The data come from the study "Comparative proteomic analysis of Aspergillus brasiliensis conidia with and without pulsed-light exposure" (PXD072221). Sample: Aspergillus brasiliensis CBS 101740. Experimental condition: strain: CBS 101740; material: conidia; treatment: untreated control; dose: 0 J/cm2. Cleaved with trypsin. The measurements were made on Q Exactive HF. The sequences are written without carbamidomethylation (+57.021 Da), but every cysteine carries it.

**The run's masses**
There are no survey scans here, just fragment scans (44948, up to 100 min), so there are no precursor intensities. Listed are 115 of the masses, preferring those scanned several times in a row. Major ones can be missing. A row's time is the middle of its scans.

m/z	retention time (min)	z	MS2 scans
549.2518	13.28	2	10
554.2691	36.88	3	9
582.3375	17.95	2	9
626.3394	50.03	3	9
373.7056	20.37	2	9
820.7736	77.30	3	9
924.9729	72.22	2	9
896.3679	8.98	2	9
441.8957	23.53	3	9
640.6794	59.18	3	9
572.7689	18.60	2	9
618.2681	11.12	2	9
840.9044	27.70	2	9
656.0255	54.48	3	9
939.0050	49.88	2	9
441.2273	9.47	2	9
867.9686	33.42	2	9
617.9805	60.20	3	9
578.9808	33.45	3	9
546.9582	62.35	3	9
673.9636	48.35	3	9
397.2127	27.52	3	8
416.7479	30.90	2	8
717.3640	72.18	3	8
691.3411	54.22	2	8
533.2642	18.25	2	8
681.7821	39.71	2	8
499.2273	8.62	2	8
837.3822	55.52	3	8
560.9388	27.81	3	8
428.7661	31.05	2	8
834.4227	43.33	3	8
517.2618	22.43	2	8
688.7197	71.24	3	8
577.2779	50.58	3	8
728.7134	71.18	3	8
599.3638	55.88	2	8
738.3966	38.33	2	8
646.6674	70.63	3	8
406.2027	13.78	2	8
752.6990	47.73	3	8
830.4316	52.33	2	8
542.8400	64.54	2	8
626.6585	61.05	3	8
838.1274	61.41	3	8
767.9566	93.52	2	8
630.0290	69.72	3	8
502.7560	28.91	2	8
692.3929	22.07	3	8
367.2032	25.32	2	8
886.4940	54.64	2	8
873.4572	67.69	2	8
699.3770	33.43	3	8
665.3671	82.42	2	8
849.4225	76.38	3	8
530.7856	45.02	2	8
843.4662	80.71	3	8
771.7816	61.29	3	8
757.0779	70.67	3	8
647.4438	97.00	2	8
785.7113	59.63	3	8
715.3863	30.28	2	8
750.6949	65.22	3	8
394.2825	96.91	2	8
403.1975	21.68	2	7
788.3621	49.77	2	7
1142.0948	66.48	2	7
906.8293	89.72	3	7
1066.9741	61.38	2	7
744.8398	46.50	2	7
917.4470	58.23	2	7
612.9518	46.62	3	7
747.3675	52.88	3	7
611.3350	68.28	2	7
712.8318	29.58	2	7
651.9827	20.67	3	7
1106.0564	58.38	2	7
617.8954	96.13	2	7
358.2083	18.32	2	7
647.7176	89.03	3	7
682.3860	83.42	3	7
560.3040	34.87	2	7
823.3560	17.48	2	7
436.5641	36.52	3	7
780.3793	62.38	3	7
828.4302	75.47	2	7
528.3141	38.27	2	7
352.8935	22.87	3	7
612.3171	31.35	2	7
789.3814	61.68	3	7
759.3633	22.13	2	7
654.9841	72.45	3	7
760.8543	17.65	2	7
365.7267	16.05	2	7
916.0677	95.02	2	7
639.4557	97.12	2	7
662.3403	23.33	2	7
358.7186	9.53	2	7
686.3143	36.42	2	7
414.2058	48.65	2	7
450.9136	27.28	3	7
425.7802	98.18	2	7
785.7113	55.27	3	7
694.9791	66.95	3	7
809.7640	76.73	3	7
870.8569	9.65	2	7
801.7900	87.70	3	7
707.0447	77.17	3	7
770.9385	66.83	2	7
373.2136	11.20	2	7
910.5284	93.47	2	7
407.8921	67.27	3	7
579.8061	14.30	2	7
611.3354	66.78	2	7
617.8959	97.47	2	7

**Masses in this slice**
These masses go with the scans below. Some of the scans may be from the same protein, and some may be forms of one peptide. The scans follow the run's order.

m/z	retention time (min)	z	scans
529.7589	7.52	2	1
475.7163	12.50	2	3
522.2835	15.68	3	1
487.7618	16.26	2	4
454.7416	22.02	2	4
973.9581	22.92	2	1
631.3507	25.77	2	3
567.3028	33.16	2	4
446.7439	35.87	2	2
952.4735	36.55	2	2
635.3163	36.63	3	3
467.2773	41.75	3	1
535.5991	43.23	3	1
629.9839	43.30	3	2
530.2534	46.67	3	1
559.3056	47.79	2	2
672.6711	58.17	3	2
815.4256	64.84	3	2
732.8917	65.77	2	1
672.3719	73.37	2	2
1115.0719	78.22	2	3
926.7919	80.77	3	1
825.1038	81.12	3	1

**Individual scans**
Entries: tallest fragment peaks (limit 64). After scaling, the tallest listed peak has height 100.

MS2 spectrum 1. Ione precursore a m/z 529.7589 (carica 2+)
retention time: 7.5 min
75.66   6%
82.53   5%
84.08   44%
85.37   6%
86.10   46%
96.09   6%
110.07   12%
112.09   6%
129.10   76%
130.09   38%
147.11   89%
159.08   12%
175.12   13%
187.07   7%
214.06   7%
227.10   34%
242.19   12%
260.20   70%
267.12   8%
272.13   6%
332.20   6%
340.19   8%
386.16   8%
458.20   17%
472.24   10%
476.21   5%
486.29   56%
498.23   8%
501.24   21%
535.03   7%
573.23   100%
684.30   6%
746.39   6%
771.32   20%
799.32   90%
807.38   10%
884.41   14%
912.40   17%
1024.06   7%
First choice: DADRDPELK
Probability: 99%
Fragment annotation: 147.11 y1; 260.20 y2; 486.29 y4; 472.24 y8++; 187.07 b2; 458.20 b4; 573.23 b5; 799.32 b7; 912.40 b8; 129.10 y1-H2O; 130.09 y1-NH3; 242.19 y2-H2O; 159.08 a2; 771.32 a7; 884.41 a8; 227.10 internal PE; 272.13 internal DR; 340.19 internal PEL; 498.23 internal RDPE; 84.08 K-NH3 immonium; 86.10 L/I immonium; 112.09 R-NH3 immonium

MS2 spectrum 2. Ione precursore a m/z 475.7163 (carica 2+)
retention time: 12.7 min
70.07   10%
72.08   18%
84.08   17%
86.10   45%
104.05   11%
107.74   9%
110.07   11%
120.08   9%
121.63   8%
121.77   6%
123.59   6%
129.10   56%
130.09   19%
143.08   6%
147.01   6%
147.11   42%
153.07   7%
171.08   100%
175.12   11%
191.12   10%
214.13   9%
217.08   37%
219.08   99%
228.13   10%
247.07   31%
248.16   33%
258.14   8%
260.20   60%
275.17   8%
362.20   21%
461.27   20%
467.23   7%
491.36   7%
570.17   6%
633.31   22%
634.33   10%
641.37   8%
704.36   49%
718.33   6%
First choice: DMAGDVSQK
Probability: 99%
Fragment annotation: 147.11 y1; 275.17 y2; 362.20 y3; 461.27 y4; 633.31 y6; 704.36 y7; 247.07 b2; 129.10 y1-H2O; 130.09 y1-NH3; 258.14 y2-NH3; 219.08 a2; 72.08 V immonium; 84.08 K-NH3 immonium; 104.05 M immonium

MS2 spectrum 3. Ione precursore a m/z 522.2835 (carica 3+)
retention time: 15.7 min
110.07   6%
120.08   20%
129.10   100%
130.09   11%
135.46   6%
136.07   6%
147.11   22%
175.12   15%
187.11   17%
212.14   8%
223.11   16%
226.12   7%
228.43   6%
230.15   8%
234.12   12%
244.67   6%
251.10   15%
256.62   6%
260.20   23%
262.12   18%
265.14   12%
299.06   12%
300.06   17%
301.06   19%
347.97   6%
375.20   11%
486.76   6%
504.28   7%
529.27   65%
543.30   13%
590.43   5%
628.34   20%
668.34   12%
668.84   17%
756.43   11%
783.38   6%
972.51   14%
First choice: TKSYLSEKVPQER
Probability: 99%
Fragment annotation: 175.12 y1; 529.27 y4; 265.14 y4++; 628.34 y5; 756.43 y6; 972.51 y8; 486.76 y8++; 543.30 y9++; 668.34 y11++; 230.15 b2; 256.62 y4-NH3++; 212.14 b2-H2O; 136.07 Y immonium; 668.84 y11++ isotope

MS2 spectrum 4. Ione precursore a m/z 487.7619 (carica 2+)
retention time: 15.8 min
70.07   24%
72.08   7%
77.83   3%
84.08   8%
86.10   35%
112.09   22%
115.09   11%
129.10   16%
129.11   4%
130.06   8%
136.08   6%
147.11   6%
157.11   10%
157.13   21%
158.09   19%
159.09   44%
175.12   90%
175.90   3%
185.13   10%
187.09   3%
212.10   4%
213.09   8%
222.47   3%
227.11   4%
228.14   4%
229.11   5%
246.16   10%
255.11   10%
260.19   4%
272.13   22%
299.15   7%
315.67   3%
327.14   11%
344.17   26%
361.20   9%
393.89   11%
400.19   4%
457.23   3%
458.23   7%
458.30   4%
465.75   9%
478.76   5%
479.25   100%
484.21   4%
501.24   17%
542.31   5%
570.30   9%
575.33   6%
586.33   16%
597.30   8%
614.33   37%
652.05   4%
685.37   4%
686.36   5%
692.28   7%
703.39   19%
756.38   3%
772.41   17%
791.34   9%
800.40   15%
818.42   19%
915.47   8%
First choice: RDQTIWR
Probability: 99%
Fragment annotation: 175.12 y1; 361.20 y2; 575.33 y4; 703.39 y5; 818.42 y6; 272.13 b2; 400.19 b3; 501.24 b4; 614.33 b5; 800.40 b6; 157.11 y1-H2O; 158.09 y1-NH3; 344.17 y2-NH3; 685.37 y5-H2O; 686.36 y5-NH3; 255.11 b2-NH3; 484.21 b4-NH3; 597.30 b5-NH3; 299.15 b5-NH3++; 129.11 a1; 586.33 a5; 772.41 a6; 478.76 parent-H2O++; 479.25 parent-NH3++; 86.10 L/I immonium; 112.09 R-NH3 immonium; 159.09 W immonium

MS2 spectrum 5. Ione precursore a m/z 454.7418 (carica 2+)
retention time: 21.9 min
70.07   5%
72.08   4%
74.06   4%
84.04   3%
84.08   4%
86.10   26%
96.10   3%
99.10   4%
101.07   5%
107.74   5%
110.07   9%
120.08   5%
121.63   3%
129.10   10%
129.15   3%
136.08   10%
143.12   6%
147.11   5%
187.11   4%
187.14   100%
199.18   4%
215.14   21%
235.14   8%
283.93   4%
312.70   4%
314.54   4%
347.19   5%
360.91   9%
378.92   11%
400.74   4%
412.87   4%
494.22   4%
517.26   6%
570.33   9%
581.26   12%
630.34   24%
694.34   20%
First choice: TLLSM(ox)AEK
Probability: 99%
Fragment annotation: 147.11 y1; 347.19 y3; 494.22 y4; 581.26 y5; 694.34 y6; 215.14 b2; 129.10 y1-H2O; 517.26 y5-CH4SO; 630.34 y6-CH4SO; 74.06 a1; 187.14 a2; 84.04 E-H2O immonium; 84.08 K-NH3 immonium; 86.10 L/I immonium

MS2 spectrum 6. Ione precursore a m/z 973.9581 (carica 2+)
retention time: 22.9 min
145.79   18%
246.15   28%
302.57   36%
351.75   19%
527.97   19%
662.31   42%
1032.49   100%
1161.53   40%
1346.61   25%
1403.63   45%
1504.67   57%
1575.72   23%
First choice: ATQAATGGQEPSSVSDVDAR
Probability: 90%
Fragment annotation: 246.15 y2; 662.31 y6; 1032.49 y10; 1161.53 y11; 1346.61 y13; 1403.63 y14; 1504.67 y15; 1575.72 y16

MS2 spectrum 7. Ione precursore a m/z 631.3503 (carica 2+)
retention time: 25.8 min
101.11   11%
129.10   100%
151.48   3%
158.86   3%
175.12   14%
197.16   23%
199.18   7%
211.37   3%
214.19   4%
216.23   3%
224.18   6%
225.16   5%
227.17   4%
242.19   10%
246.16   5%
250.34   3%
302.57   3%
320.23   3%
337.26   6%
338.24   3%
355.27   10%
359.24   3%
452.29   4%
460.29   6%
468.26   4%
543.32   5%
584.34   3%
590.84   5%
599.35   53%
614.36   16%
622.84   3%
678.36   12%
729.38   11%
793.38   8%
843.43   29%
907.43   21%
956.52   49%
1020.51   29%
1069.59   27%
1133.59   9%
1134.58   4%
First choice: KLLNDAM(ox)TLAR
Probability: 99%
Fragment annotation: 175.12 y1; 246.16 y2; 359.24 y3; 460.29 y4; 678.36 y6; 793.38 y7; 907.43 y8; 1020.51 y9; 1133.59 y10; 242.19 b2; 355.27 b3; 584.34 b5; 543.32 y5-CH4SO; 614.36 y6-CH4SO; 729.38 y7-CH4SO; 843.43 y8-CH4SO; 956.52 y9-CH4SO; 1069.59 y10-CH4SO; 224.18 b2-H2O; 225.16 b2-NH3; 337.26 b3-H2O; 338.24 b3-NH3; 452.29 b4-NH3; 101.11 a1; 214.19 a2; 599.35 parent-CH4SO++; 622.84 parent-NH3++

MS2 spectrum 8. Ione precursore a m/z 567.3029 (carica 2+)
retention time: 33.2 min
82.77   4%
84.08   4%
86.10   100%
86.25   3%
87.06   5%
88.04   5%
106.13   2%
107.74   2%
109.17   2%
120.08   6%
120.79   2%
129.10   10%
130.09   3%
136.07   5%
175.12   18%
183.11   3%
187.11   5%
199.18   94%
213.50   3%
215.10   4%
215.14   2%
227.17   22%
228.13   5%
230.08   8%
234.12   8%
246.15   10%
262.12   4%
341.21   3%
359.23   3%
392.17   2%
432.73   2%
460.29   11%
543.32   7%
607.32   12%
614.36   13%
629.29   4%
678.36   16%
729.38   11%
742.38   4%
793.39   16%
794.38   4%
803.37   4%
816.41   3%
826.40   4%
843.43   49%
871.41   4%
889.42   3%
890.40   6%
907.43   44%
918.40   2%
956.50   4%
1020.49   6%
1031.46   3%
Relative to scan 7, the neutral mass is about 128.09 Da lighter. Recurring here: scan 7's y1, y2, y3, y4, y6, y7 and y8. Moved by the same mass: that scan's b3 to 227.17 (b2 here).
First choice: LLNDAM(ox)TLAR
Probability: 99%
Fragment annotation: 175.12 y1; 246.15 y2; 359.23 y3; 460.29 y4; 607.32 y5; 678.36 y6; 793.39 y7; 907.43 y8; 227.17 b2; 341.21 b3; 614.36 y6-CH4SO; 729.38 y7-CH4SO; 843.43 y8-CH4SO; 889.42 y8-H2O; 890.40 y8-NH3; 871.41 b8-NH3; 199.18 a2; 215.14 internal TL; 228.13 internal LN; 230.08 internal ND; 86.10 L/I immonium; 87.06 N immonium; 88.04 D immonium

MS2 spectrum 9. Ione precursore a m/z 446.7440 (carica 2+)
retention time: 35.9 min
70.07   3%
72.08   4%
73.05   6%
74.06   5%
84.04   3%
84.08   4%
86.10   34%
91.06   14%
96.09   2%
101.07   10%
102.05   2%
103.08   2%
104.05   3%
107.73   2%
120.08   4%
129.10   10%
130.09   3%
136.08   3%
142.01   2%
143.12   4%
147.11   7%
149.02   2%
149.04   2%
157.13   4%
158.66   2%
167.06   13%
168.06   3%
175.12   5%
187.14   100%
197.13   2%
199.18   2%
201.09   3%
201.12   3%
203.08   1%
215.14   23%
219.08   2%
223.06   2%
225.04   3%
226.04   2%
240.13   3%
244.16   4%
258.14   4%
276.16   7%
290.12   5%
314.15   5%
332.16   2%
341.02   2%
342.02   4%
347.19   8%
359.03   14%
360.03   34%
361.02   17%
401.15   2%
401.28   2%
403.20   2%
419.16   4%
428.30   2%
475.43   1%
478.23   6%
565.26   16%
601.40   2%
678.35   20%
Relative to scan 5, the neutral mass is about 16.00 Da lighter. Shared peaks include that scan's b2, y1 and y3. Shifted by that mass: that scan's y4 to 478.23, y5 to 565.26, y6 to 678.35.
First choice: TLLSMAEK
Probability: 99%
Fragment annotation: 147.11 y1; 276.16 y2; 347.19 y3; 478.23 y4; 565.26 y5; 678.35 y6; 215.14 b2; 129.10 y1-H2O; 130.09 y1-NH3; 258.14 y2-H2O; 197.13 b2-H2O; 74.06 a1; 187.14 a2; 201.09 internal AE; 201.12 internal LS; 203.08 internal MA; 219.08 internal SM; 290.12 internal SMA; 314.15 internal LSM-H2O; 332.16 internal LSM; 403.20 internal LSMA; 419.16 internal SMAE; 84.04 E-H2O immonium; 84.08 K-NH3 immonium; 86.10 L/I immonium; 102.05 E immonium; 104.05 M immonium

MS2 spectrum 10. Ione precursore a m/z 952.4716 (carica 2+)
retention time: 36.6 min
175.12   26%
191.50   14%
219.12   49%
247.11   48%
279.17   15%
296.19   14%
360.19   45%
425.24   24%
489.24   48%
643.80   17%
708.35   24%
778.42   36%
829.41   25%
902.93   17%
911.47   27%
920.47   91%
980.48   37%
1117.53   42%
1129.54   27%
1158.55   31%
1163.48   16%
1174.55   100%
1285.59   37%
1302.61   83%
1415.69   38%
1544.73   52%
First choice: M(ox)VIEIQGHSDYQQAIR
Probability: 99%
Fragment annotation: 175.12 y1; 778.42 y6; 980.48 y8; 1117.53 y9; 1174.55 y10; 1302.61 y11; 1415.69 y12; 708.35 y12++; 1544.73 y13; 829.41 y14++; 247.11 b2; 360.19 b3; 489.24 b4; 1285.59 y11-NH3; 296.19 b3-CH4SO; 425.24 b4-CH4SO; 219.12 a2; 920.47 parent-CH4SO++

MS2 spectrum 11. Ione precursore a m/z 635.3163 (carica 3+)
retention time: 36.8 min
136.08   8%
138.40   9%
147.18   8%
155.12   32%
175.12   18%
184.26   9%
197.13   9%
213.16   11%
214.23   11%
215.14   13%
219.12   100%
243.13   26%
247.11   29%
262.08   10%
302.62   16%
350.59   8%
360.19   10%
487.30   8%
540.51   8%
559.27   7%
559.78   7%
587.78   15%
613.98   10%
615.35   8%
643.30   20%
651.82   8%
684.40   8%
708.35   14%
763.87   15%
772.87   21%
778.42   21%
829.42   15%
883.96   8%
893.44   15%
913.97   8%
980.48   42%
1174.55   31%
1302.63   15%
Same neutral mass as scan 10, in a different charge state and at about the same time. Recurring here: that scan's b3, y1, y6, y8, y10, y11, y12++ and y14++.
First choice: M(ox)VIEIQGHSDYQQAIR
Probability: 99%
Fragment annotation: 175.12 y1; 487.30 y4; 615.35 y5; 778.42 y6; 893.44 y7; 980.48 y8; 559.27 y9++; 1174.55 y10; 587.78 y10++; 1302.63 y11; 651.82 y11++; 708.35 y12++; 772.87 y13++; 829.42 y14++; 247.11 b2; 360.19 b3; 643.30 y11-NH3++; 763.87 y13-H2O++; 219.12 a2; 613.98 parent-CH4SO+++; 213.16 internal VI; 215.14 internal IE-CO; 243.13 internal IE; 136.08 Y immonium

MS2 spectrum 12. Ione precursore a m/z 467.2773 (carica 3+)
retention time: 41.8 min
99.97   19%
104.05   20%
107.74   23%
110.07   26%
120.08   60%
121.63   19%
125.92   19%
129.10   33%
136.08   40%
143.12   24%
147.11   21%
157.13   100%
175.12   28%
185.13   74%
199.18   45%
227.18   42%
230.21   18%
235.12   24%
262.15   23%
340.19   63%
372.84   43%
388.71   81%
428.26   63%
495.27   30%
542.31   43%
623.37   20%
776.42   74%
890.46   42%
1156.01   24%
First choice: ALLLVNPHNPVGR
Probability: 99%
Fragment annotation: 175.12 y1; 428.26 y4; 542.31 y5; 340.19 y6++; 776.42 y7; 388.71 y7++; 890.46 y8; 495.27 y9++; 185.13 b2; 157.13 a2; 199.18 internal LL-CO; 227.18 internal LL; 235.12 internal PH; 110.07 H immonium

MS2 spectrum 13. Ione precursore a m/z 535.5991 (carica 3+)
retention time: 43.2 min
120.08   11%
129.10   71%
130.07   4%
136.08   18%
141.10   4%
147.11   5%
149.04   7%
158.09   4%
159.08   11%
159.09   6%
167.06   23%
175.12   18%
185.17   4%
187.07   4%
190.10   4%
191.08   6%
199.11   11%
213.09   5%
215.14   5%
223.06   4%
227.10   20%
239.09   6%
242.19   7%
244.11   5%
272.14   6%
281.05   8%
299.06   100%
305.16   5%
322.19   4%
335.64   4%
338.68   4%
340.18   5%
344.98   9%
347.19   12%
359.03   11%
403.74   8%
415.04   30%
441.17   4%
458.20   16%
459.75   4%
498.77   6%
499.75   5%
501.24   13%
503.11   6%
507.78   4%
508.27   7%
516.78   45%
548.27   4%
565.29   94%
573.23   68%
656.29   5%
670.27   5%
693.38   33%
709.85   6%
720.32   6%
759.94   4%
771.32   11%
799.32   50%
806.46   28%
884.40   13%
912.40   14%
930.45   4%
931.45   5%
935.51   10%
Relative to scan 1, this peptide measures about 546.27 Da heavier. Recurring here: that scan's b2, b4, b5, b7 and b8. Shifted by that mass: scan 1's y1 to 693.38 (y5 here), y2 to 806.46 (y6 here).
First choice: DADRDPELKGWFR
Probability: 99%
Fragment annotation: 175.12 y1; 322.19 y2; 508.27 y3; 565.29 y4; 693.38 y5; 347.19 y5++; 806.46 y6; 403.74 y6++; 935.51 y7; 516.78 y8++; 709.85 y11++; 187.07 b2; 458.20 b4; 573.23 b5; 670.27 b6; 335.64 b6++; 799.32 b7; 912.40 b8; 158.09 y1-NH3; 305.16 y2-NH3; 548.27 y4-NH3; 338.68 y5-NH3++; 459.75 y7-NH3++; 507.78 y8-H2O++; 441.17 b4-NH3; 159.08 a2; 771.32 a7; 884.40 a8; 199.11 internal PE-CO; 213.09 internal DP; 227.10 internal PE; 242.19 internal LK; 244.11 internal GW; 272.14 internal DR; 340.18 internal PEL; 120.08 F immonium; 159.09 W immonium

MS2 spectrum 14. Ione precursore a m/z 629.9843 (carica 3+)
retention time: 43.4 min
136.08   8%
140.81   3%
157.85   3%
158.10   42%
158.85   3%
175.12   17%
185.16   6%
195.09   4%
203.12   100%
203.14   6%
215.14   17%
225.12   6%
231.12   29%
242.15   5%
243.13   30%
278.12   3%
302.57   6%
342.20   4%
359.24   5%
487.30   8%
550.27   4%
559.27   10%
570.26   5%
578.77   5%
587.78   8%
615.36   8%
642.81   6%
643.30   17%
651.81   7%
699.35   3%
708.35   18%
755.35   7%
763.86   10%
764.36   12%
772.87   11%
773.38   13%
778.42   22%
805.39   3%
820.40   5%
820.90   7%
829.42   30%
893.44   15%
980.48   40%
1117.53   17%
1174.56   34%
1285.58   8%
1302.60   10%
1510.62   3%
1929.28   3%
Compared with scan 11, this peptide measures about 16.00 Da lighter. Recurring here: that scan's y9++, y10, y10++, y11, y11++, y12++, y13++ and y14++. Shifted by that mass: that scan's b2 to 231.12.
First choice: MVIEIQGHSDYQQAIR
Probability: 99%
Fragment annotation: 175.12 y1; 359.24 y3; 487.30 y4; 615.36 y5; 778.42 y6; 893.44 y7; 980.48 y8; 1117.53 y9; 559.27 y9++; 1174.56 y10; 587.78 y10++; 1302.60 y11; 651.81 y11++; 708.35 y12++; 772.87 y13++; 829.42 y14++; 231.12 b2; 550.27 y9-H2O++; 578.77 y10-H2O++; 1285.58 y11-NH3; 642.81 y11-H2O++; 643.30 y11-NH3++; 699.35 y12-H2O++; 763.86 y13-H2O++; 764.36 y13-NH3++; 820.40 y14-H2O++; 820.90 y14-NH3++; 203.12 a2; 195.09 internal GH; 215.14 internal IE-CO; 225.12 internal IE-H2O; 242.15 internal IQ; 243.13 internal IE; 342.20 internal VIE; 136.08 Y immonium; 773.38 y13++ isotope

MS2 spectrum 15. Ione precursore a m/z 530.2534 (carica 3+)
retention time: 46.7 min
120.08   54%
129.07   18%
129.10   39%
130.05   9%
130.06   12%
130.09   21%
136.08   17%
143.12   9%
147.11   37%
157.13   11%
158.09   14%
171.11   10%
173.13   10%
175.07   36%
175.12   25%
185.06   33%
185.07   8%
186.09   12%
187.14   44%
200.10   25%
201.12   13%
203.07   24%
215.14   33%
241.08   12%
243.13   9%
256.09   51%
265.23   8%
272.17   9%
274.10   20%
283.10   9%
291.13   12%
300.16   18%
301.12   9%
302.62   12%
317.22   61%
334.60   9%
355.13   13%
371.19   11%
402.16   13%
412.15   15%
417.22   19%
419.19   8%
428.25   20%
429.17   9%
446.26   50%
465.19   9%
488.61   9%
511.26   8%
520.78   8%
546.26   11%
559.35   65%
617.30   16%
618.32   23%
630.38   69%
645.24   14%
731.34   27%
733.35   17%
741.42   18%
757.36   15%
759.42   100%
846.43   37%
First choice: DSAQQDGQEALEGLK
Probability: 99%
Fragment annotation: 147.11 y1; 317.22 y3; 446.26 y4; 559.35 y5; 630.38 y6; 759.42 y7; 203.07 b2; 274.10 b3; 402.16 b4; 645.24 b6; 129.10 y1-H2O; 130.09 y1-NH3; 428.25 y4-H2O; 741.42 y7-H2O; 185.06 b2-H2O; 256.09 b3-H2O; 175.07 a2; 143.12 internal GL-CO; 158.09 internal GQ-CO; 171.11 internal GL; 186.09 internal GQ; 200.10 internal AQ; 215.14 internal LE-CO; 243.13 internal LE; 300.16 internal LEG; 301.12 internal QDG; 371.19 internal ALEG

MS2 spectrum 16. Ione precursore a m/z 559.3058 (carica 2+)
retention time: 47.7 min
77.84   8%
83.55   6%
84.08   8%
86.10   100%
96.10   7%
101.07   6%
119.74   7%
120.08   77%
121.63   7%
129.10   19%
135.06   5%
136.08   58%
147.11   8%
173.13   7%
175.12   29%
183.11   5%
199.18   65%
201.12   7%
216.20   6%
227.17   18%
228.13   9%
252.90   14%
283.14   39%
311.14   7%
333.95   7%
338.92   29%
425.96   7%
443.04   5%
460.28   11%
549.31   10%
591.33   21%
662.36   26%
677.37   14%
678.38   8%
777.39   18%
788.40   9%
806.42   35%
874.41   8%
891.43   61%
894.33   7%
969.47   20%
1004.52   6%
Relative to scan 8, this peptide measures about 15.99 Da lighter. Shared peaks include that scan's b2, y1 and y4. Moved by the same mass: that scan's y5 to 591.33, y6 to 662.36, y7 to 777.39, y8 to 891.43.
First choice: LLNDAMTLAR
Probability: 99%
Fragment annotation: 175.12 y1; 460.28 y4; 591.33 y5; 662.36 y6; 777.39 y7; 891.43 y8; 1004.52 y9; 227.17 b2; 874.41 y8-NH3; 199.18 a2; 228.13 internal LN; 86.10 L/I immonium

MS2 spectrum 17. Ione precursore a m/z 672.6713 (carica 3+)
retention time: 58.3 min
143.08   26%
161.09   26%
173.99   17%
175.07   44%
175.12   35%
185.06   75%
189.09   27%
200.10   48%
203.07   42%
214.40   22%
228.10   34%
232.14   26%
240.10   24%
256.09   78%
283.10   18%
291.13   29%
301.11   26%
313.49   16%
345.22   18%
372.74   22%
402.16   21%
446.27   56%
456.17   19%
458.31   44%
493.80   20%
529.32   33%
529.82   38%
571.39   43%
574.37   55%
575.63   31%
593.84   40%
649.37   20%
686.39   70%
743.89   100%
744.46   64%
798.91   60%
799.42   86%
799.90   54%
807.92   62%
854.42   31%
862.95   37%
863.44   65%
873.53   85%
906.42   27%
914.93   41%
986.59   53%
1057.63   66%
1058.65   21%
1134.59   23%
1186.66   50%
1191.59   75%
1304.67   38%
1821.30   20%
Compared with scan 15, this peptide measures about 427.25 Da heavier. Shared peaks include scan 15's b2 and b4. Shifted by that mass: that scan's y1 to 574.37 (y5 here), y3 to 744.46 (y7 here), y4 to 873.53 (y8 here), y5 to 986.59 (y9 here), y6 to 1057.63 (y10 here).
First choice: DSAQQDGQEALEGLKTLGR
Probability: 99%
Fragment annotation: 175.12 y1; 232.14 y2; 345.22 y3; 446.27 y4; 574.37 y5; 744.46 y7; 372.74 y7++; 873.53 y8; 986.59 y9; 493.80 y9++; 1057.63 y10; 529.32 y10++; 1186.66 y11; 593.84 y11++; 686.39 y13++; 743.89 y14++; 807.92 y15++; 203.07 b2; 402.16 b4; 649.37 y12-NH3++; 798.91 y15-H2O++; 799.42 y15-NH3++; 862.95 y16-H2O++; 863.44 y16-NH3++; 185.06 b2-H2O; 256.09 b3-H2O; 175.07 a2; 200.10 internal AQ; 529.82 y10++ isotope
Likely co-fragmented peptide: STNGDTHLGGEDFDIALVR, charge 3, m/z 672.99; its peaks: 189.09 b2; 458.31 y4; 571.39 y5; 1191.59 y11; 1304.67 y12

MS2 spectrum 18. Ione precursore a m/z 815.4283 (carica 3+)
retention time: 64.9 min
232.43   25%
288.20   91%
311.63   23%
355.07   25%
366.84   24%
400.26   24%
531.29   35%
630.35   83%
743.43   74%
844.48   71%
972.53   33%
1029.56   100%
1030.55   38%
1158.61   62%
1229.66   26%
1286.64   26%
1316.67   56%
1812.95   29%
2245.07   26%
First choice: SKALSSPSQELSAEGQTLVQDLR
Probability: 99%
Fragment annotation: 288.20 y2; 531.29 y4; 630.35 y5; 743.43 y6; 844.48 y7; 972.53 y8; 1029.56 y9; 1158.61 y10; 1229.66 y11; 1316.67 y12; 400.26 b4; 1286.64 b13

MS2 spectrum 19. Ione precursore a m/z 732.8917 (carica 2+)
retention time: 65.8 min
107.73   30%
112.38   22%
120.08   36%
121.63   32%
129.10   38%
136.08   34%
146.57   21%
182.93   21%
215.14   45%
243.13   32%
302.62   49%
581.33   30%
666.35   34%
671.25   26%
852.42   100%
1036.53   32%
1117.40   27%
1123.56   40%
First choice: EIVSALGEISGAYR
Probability: 90%
Fragment annotation: 666.35 y6; 852.42 y8; 1036.53 y10; 1123.56 y11; 243.13 b2; 215.14 a2; 136.08 Y immonium

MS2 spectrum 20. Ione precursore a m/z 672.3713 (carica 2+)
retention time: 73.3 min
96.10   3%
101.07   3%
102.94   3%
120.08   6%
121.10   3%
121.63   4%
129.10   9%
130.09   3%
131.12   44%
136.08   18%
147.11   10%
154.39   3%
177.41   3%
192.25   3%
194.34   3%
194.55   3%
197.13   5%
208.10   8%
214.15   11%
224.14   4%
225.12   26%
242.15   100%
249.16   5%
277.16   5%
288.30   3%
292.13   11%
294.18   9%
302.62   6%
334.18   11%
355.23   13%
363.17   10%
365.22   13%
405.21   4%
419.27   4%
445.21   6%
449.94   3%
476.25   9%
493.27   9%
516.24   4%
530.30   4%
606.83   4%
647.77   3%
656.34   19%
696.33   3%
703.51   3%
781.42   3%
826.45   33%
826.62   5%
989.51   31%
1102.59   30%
First choice: LQLYGIYQAFK
Probability: 99%
Fragment annotation: 147.11 y1; 294.18 y2; 365.22 y3; 493.27 y4; 656.34 y5; 826.45 y7; 989.51 y8; 1102.59 y9; 242.15 b2; 355.23 b3; 129.10 y1-H2O; 130.09 y1-NH3; 277.16 y2-NH3; 476.25 y4-NH3; 405.21 y7-NH3++; 224.14 b2-H2O; 225.12 b2-NH3; 214.15 a2; 292.13 internal YQ; 334.18 internal LYG; 363.17 internal YQA; 101.07 Q immonium; 120.08 F immonium; 136.08 Y immonium

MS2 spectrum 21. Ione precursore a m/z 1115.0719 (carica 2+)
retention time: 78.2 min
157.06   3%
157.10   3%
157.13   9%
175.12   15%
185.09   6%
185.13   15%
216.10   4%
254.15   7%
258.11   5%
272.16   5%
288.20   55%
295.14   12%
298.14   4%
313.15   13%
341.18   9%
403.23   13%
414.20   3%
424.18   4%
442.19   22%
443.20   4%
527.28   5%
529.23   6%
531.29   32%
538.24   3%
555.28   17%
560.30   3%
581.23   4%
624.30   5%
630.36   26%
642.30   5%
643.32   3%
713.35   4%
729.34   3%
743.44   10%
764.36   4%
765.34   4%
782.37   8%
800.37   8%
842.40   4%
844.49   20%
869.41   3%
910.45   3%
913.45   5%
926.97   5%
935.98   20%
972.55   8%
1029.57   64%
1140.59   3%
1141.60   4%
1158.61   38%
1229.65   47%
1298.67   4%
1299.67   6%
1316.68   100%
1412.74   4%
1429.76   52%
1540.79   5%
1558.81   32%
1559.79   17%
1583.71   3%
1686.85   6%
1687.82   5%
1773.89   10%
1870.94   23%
Against scan 18, this peptide measures about 215.13 Da lighter. The peaks in common include that scan's y5, y6, y7, y8, y9, y10, y11 and y12. Moved by the same mass: scan 18's b4 to 185.13 (b2 here).
First choice: ALSSPSQELSAEGQTLVQDLR
Probability: 99%
Fragment annotation: 175.12 y1; 288.20 y2; 403.23 y3; 531.29 y4; 630.36 y5; 743.44 y6; 844.49 y7; 972.55 y8; 1029.57 y9; 1158.61 y10; 1229.65 y11; 1316.68 y12; 1429.76 y13; 1558.81 y14; 1686.85 y15; 1773.89 y16; 1870.94 y17; 935.98 y17++; 185.13 b2; 272.16 b3; 800.37 b8; 913.45 b9; 1140.59 y10-H2O; 1298.67 y12-H2O; 1299.67 y12-NH3; 1412.74 y13-NH3; 1540.79 y14-H2O; 926.97 y17-H2O++; 254.15 b3-H2O; 341.18 b4-H2O; 782.37 b8-H2O; 157.13 a2; 157.10 internal SP-CO; 185.09 internal SP; 216.10 internal SQ; 258.11 internal QE; 295.14 internal PSQ-H2O; 313.15 internal PSQ; 442.19 internal PSQE; 555.28 internal PSQEL; 642.30 internal PSQELS; 1141.60 y10-H2O isotope

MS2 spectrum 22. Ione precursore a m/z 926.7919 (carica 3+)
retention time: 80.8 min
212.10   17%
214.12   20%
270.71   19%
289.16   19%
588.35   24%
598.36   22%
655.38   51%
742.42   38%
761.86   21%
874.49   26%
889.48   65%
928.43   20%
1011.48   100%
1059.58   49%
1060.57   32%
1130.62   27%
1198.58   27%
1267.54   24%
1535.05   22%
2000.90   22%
First choice: NVSFGGEEVIGNGEEGAAGIFSGPGGVLR selected as M+2
Probability: 80%
Lower-ranked matches: NVSFGGEEVIGN(deam)GEEGAAGIFSGPGGVLR selected as M+1, 10%
Fragment annotation, taking the likeliest candidate: 598.36 y6; 655.38 y7; 742.42 y8; 889.48 y9; 1059.58 y11; 1130.62 y12; 214.12 b2; 212.10 internal GPG

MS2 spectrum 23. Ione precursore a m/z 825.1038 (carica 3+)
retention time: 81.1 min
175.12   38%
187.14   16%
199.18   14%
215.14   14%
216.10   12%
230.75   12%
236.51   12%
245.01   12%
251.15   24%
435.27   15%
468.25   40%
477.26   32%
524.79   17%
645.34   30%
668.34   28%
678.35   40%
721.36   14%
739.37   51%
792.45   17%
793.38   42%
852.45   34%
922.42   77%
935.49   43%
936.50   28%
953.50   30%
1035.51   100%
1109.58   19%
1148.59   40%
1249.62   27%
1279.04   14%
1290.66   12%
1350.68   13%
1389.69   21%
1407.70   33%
First choice: LHSASTAAITIGTTILEDQDFLR
Probability: 99%
Fragment annotation: 175.12 y1; 435.27 y3; 678.35 y5; 793.38 y6; 922.42 y7; 1035.51 y8; 1148.59 y9; 1249.62 y10; 1350.68 y11; 1407.70 y12; 251.15 b2; 668.34 b7; 739.37 b8; 852.45 b9; 953.50 b10; 477.26 b10++; 1389.69 y12-H2O; 721.36 b8-H2O; 935.49 b10-H2O; 468.25 b10-H2O++; 524.79 b11-H2O++; 187.14 internal IT-CO; 215.14 internal IT

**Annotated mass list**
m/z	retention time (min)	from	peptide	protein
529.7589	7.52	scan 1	DADRDPELK	Uncharacterized protein (A0A1L9USW0)
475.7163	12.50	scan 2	DMAGDVSQK	Uncharacterized protein (A0A1L9USW0)
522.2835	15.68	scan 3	TKSYLSEKVPQER	Uncharacterized protein (A0A1L9USW0)
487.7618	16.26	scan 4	RDQTIWR	Uncharacterized protein (A0A1L9USW0)
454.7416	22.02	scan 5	TLLSM(ox)AEK	Uncharacterized protein (A0A1L9USW0)
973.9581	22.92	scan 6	ATQAATGGQEPSSVSDVDAR	Uncharacterized protein (A0A1L9USW0)
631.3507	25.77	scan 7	KLLNDAM(ox)TLAR	Uncharacterized protein (A0A1L9USW0)
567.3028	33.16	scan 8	LLNDAM(ox)TLAR	Uncharacterized protein (A0A1L9USW0)
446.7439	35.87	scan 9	TLLSMAEK	Uncharacterized protein (A0A1L9USW0)
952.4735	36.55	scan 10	M(ox)VIEIQGHSDYQQAIR	Uncharacterized protein (A0A1L9USW0)
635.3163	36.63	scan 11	M(ox)VIEIQGHSDYQQAIR	Uncharacterized protein (A0A1L9USW0)
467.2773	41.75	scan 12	ALLLVNPHNPVGR	Aminotransferase class I/classII large domain-containing protein (A0A1L9UNE0)
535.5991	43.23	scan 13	DADRDPELKGWFR	Uncharacterized protein (A0A1L9USW0)
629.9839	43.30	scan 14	MVIEIQGHSDYQQAIR	Uncharacterized protein (A0A1L9USW0)
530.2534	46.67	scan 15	DSAQQDGQEALEGLK	Uncharacterized protein (A0A1L9USW0)
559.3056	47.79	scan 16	LLNDAMTLAR	Uncharacterized protein (A0A1L9USW0)
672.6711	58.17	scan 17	DSAQQDGQEALEGLKTLGR	Uncharacterized protein (A0A1L9USW0)
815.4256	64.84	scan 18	SKALSSPSQELSAEGQTLVQDLR	Uncharacterized protein (A0A1L9USW0)
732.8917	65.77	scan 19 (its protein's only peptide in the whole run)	EIVSALGEISGAYR	Actin cytoskeleton-regulatory complex protein SLA1 (A0A1L9UIT7) (rests on one peptide)
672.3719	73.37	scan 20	LQLYGIYQAFK	Uncharacterized protein (A0A1L9USW0)
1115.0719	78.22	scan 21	ALSSPSQELSAEGQTLVQDLR	Uncharacterized protein (A0A1L9USW0)
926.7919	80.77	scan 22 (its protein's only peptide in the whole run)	NVSFGGEEVIGNGEEGAAGIFSGPGGVLR selected as M+2 (uncertain)	Actin cytoskeleton-regulatory complex protein SLA1 (A0A1L9UIT7) (rests on one peptide)
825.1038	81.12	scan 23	LHSASTAAITIGTTILEDQDFLR	Aminotransferase class I/classII large domain-containing protein (A0A1L9UNE0)

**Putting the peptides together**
- Scans 1, 2, 3, 4, 5, 6, 7, 8, 9, 10, 11, 13, 14, 15, 16, 17, 18, 20 and 21: 15 peptides of Uncharacterized protein (ASPBRDRAFT_119451, A0A1L9USW0). These scans cover residues 23-33, 53-75, 119-137, 147-166, 221-240, 273-292, 296-319 and 377-389 of its 909 residues.
- Scans 12 and 23: 2 peptides of Aminotransferase class I/classII large domain-containing protein (ASPBRDRAFT_122243, A0A1L9UNE0). These scans cover residues 180-192 and 288-310 of its 412 residues.
- Scans 19 and 22: 2 peptides of Actin cytoskeleton-regulatory complex protein SLA1 (ASPBRDRAFT_126228, A0A1L9UIT7). These scans cover residues 378-391 and 700-728 of its 1146 residues.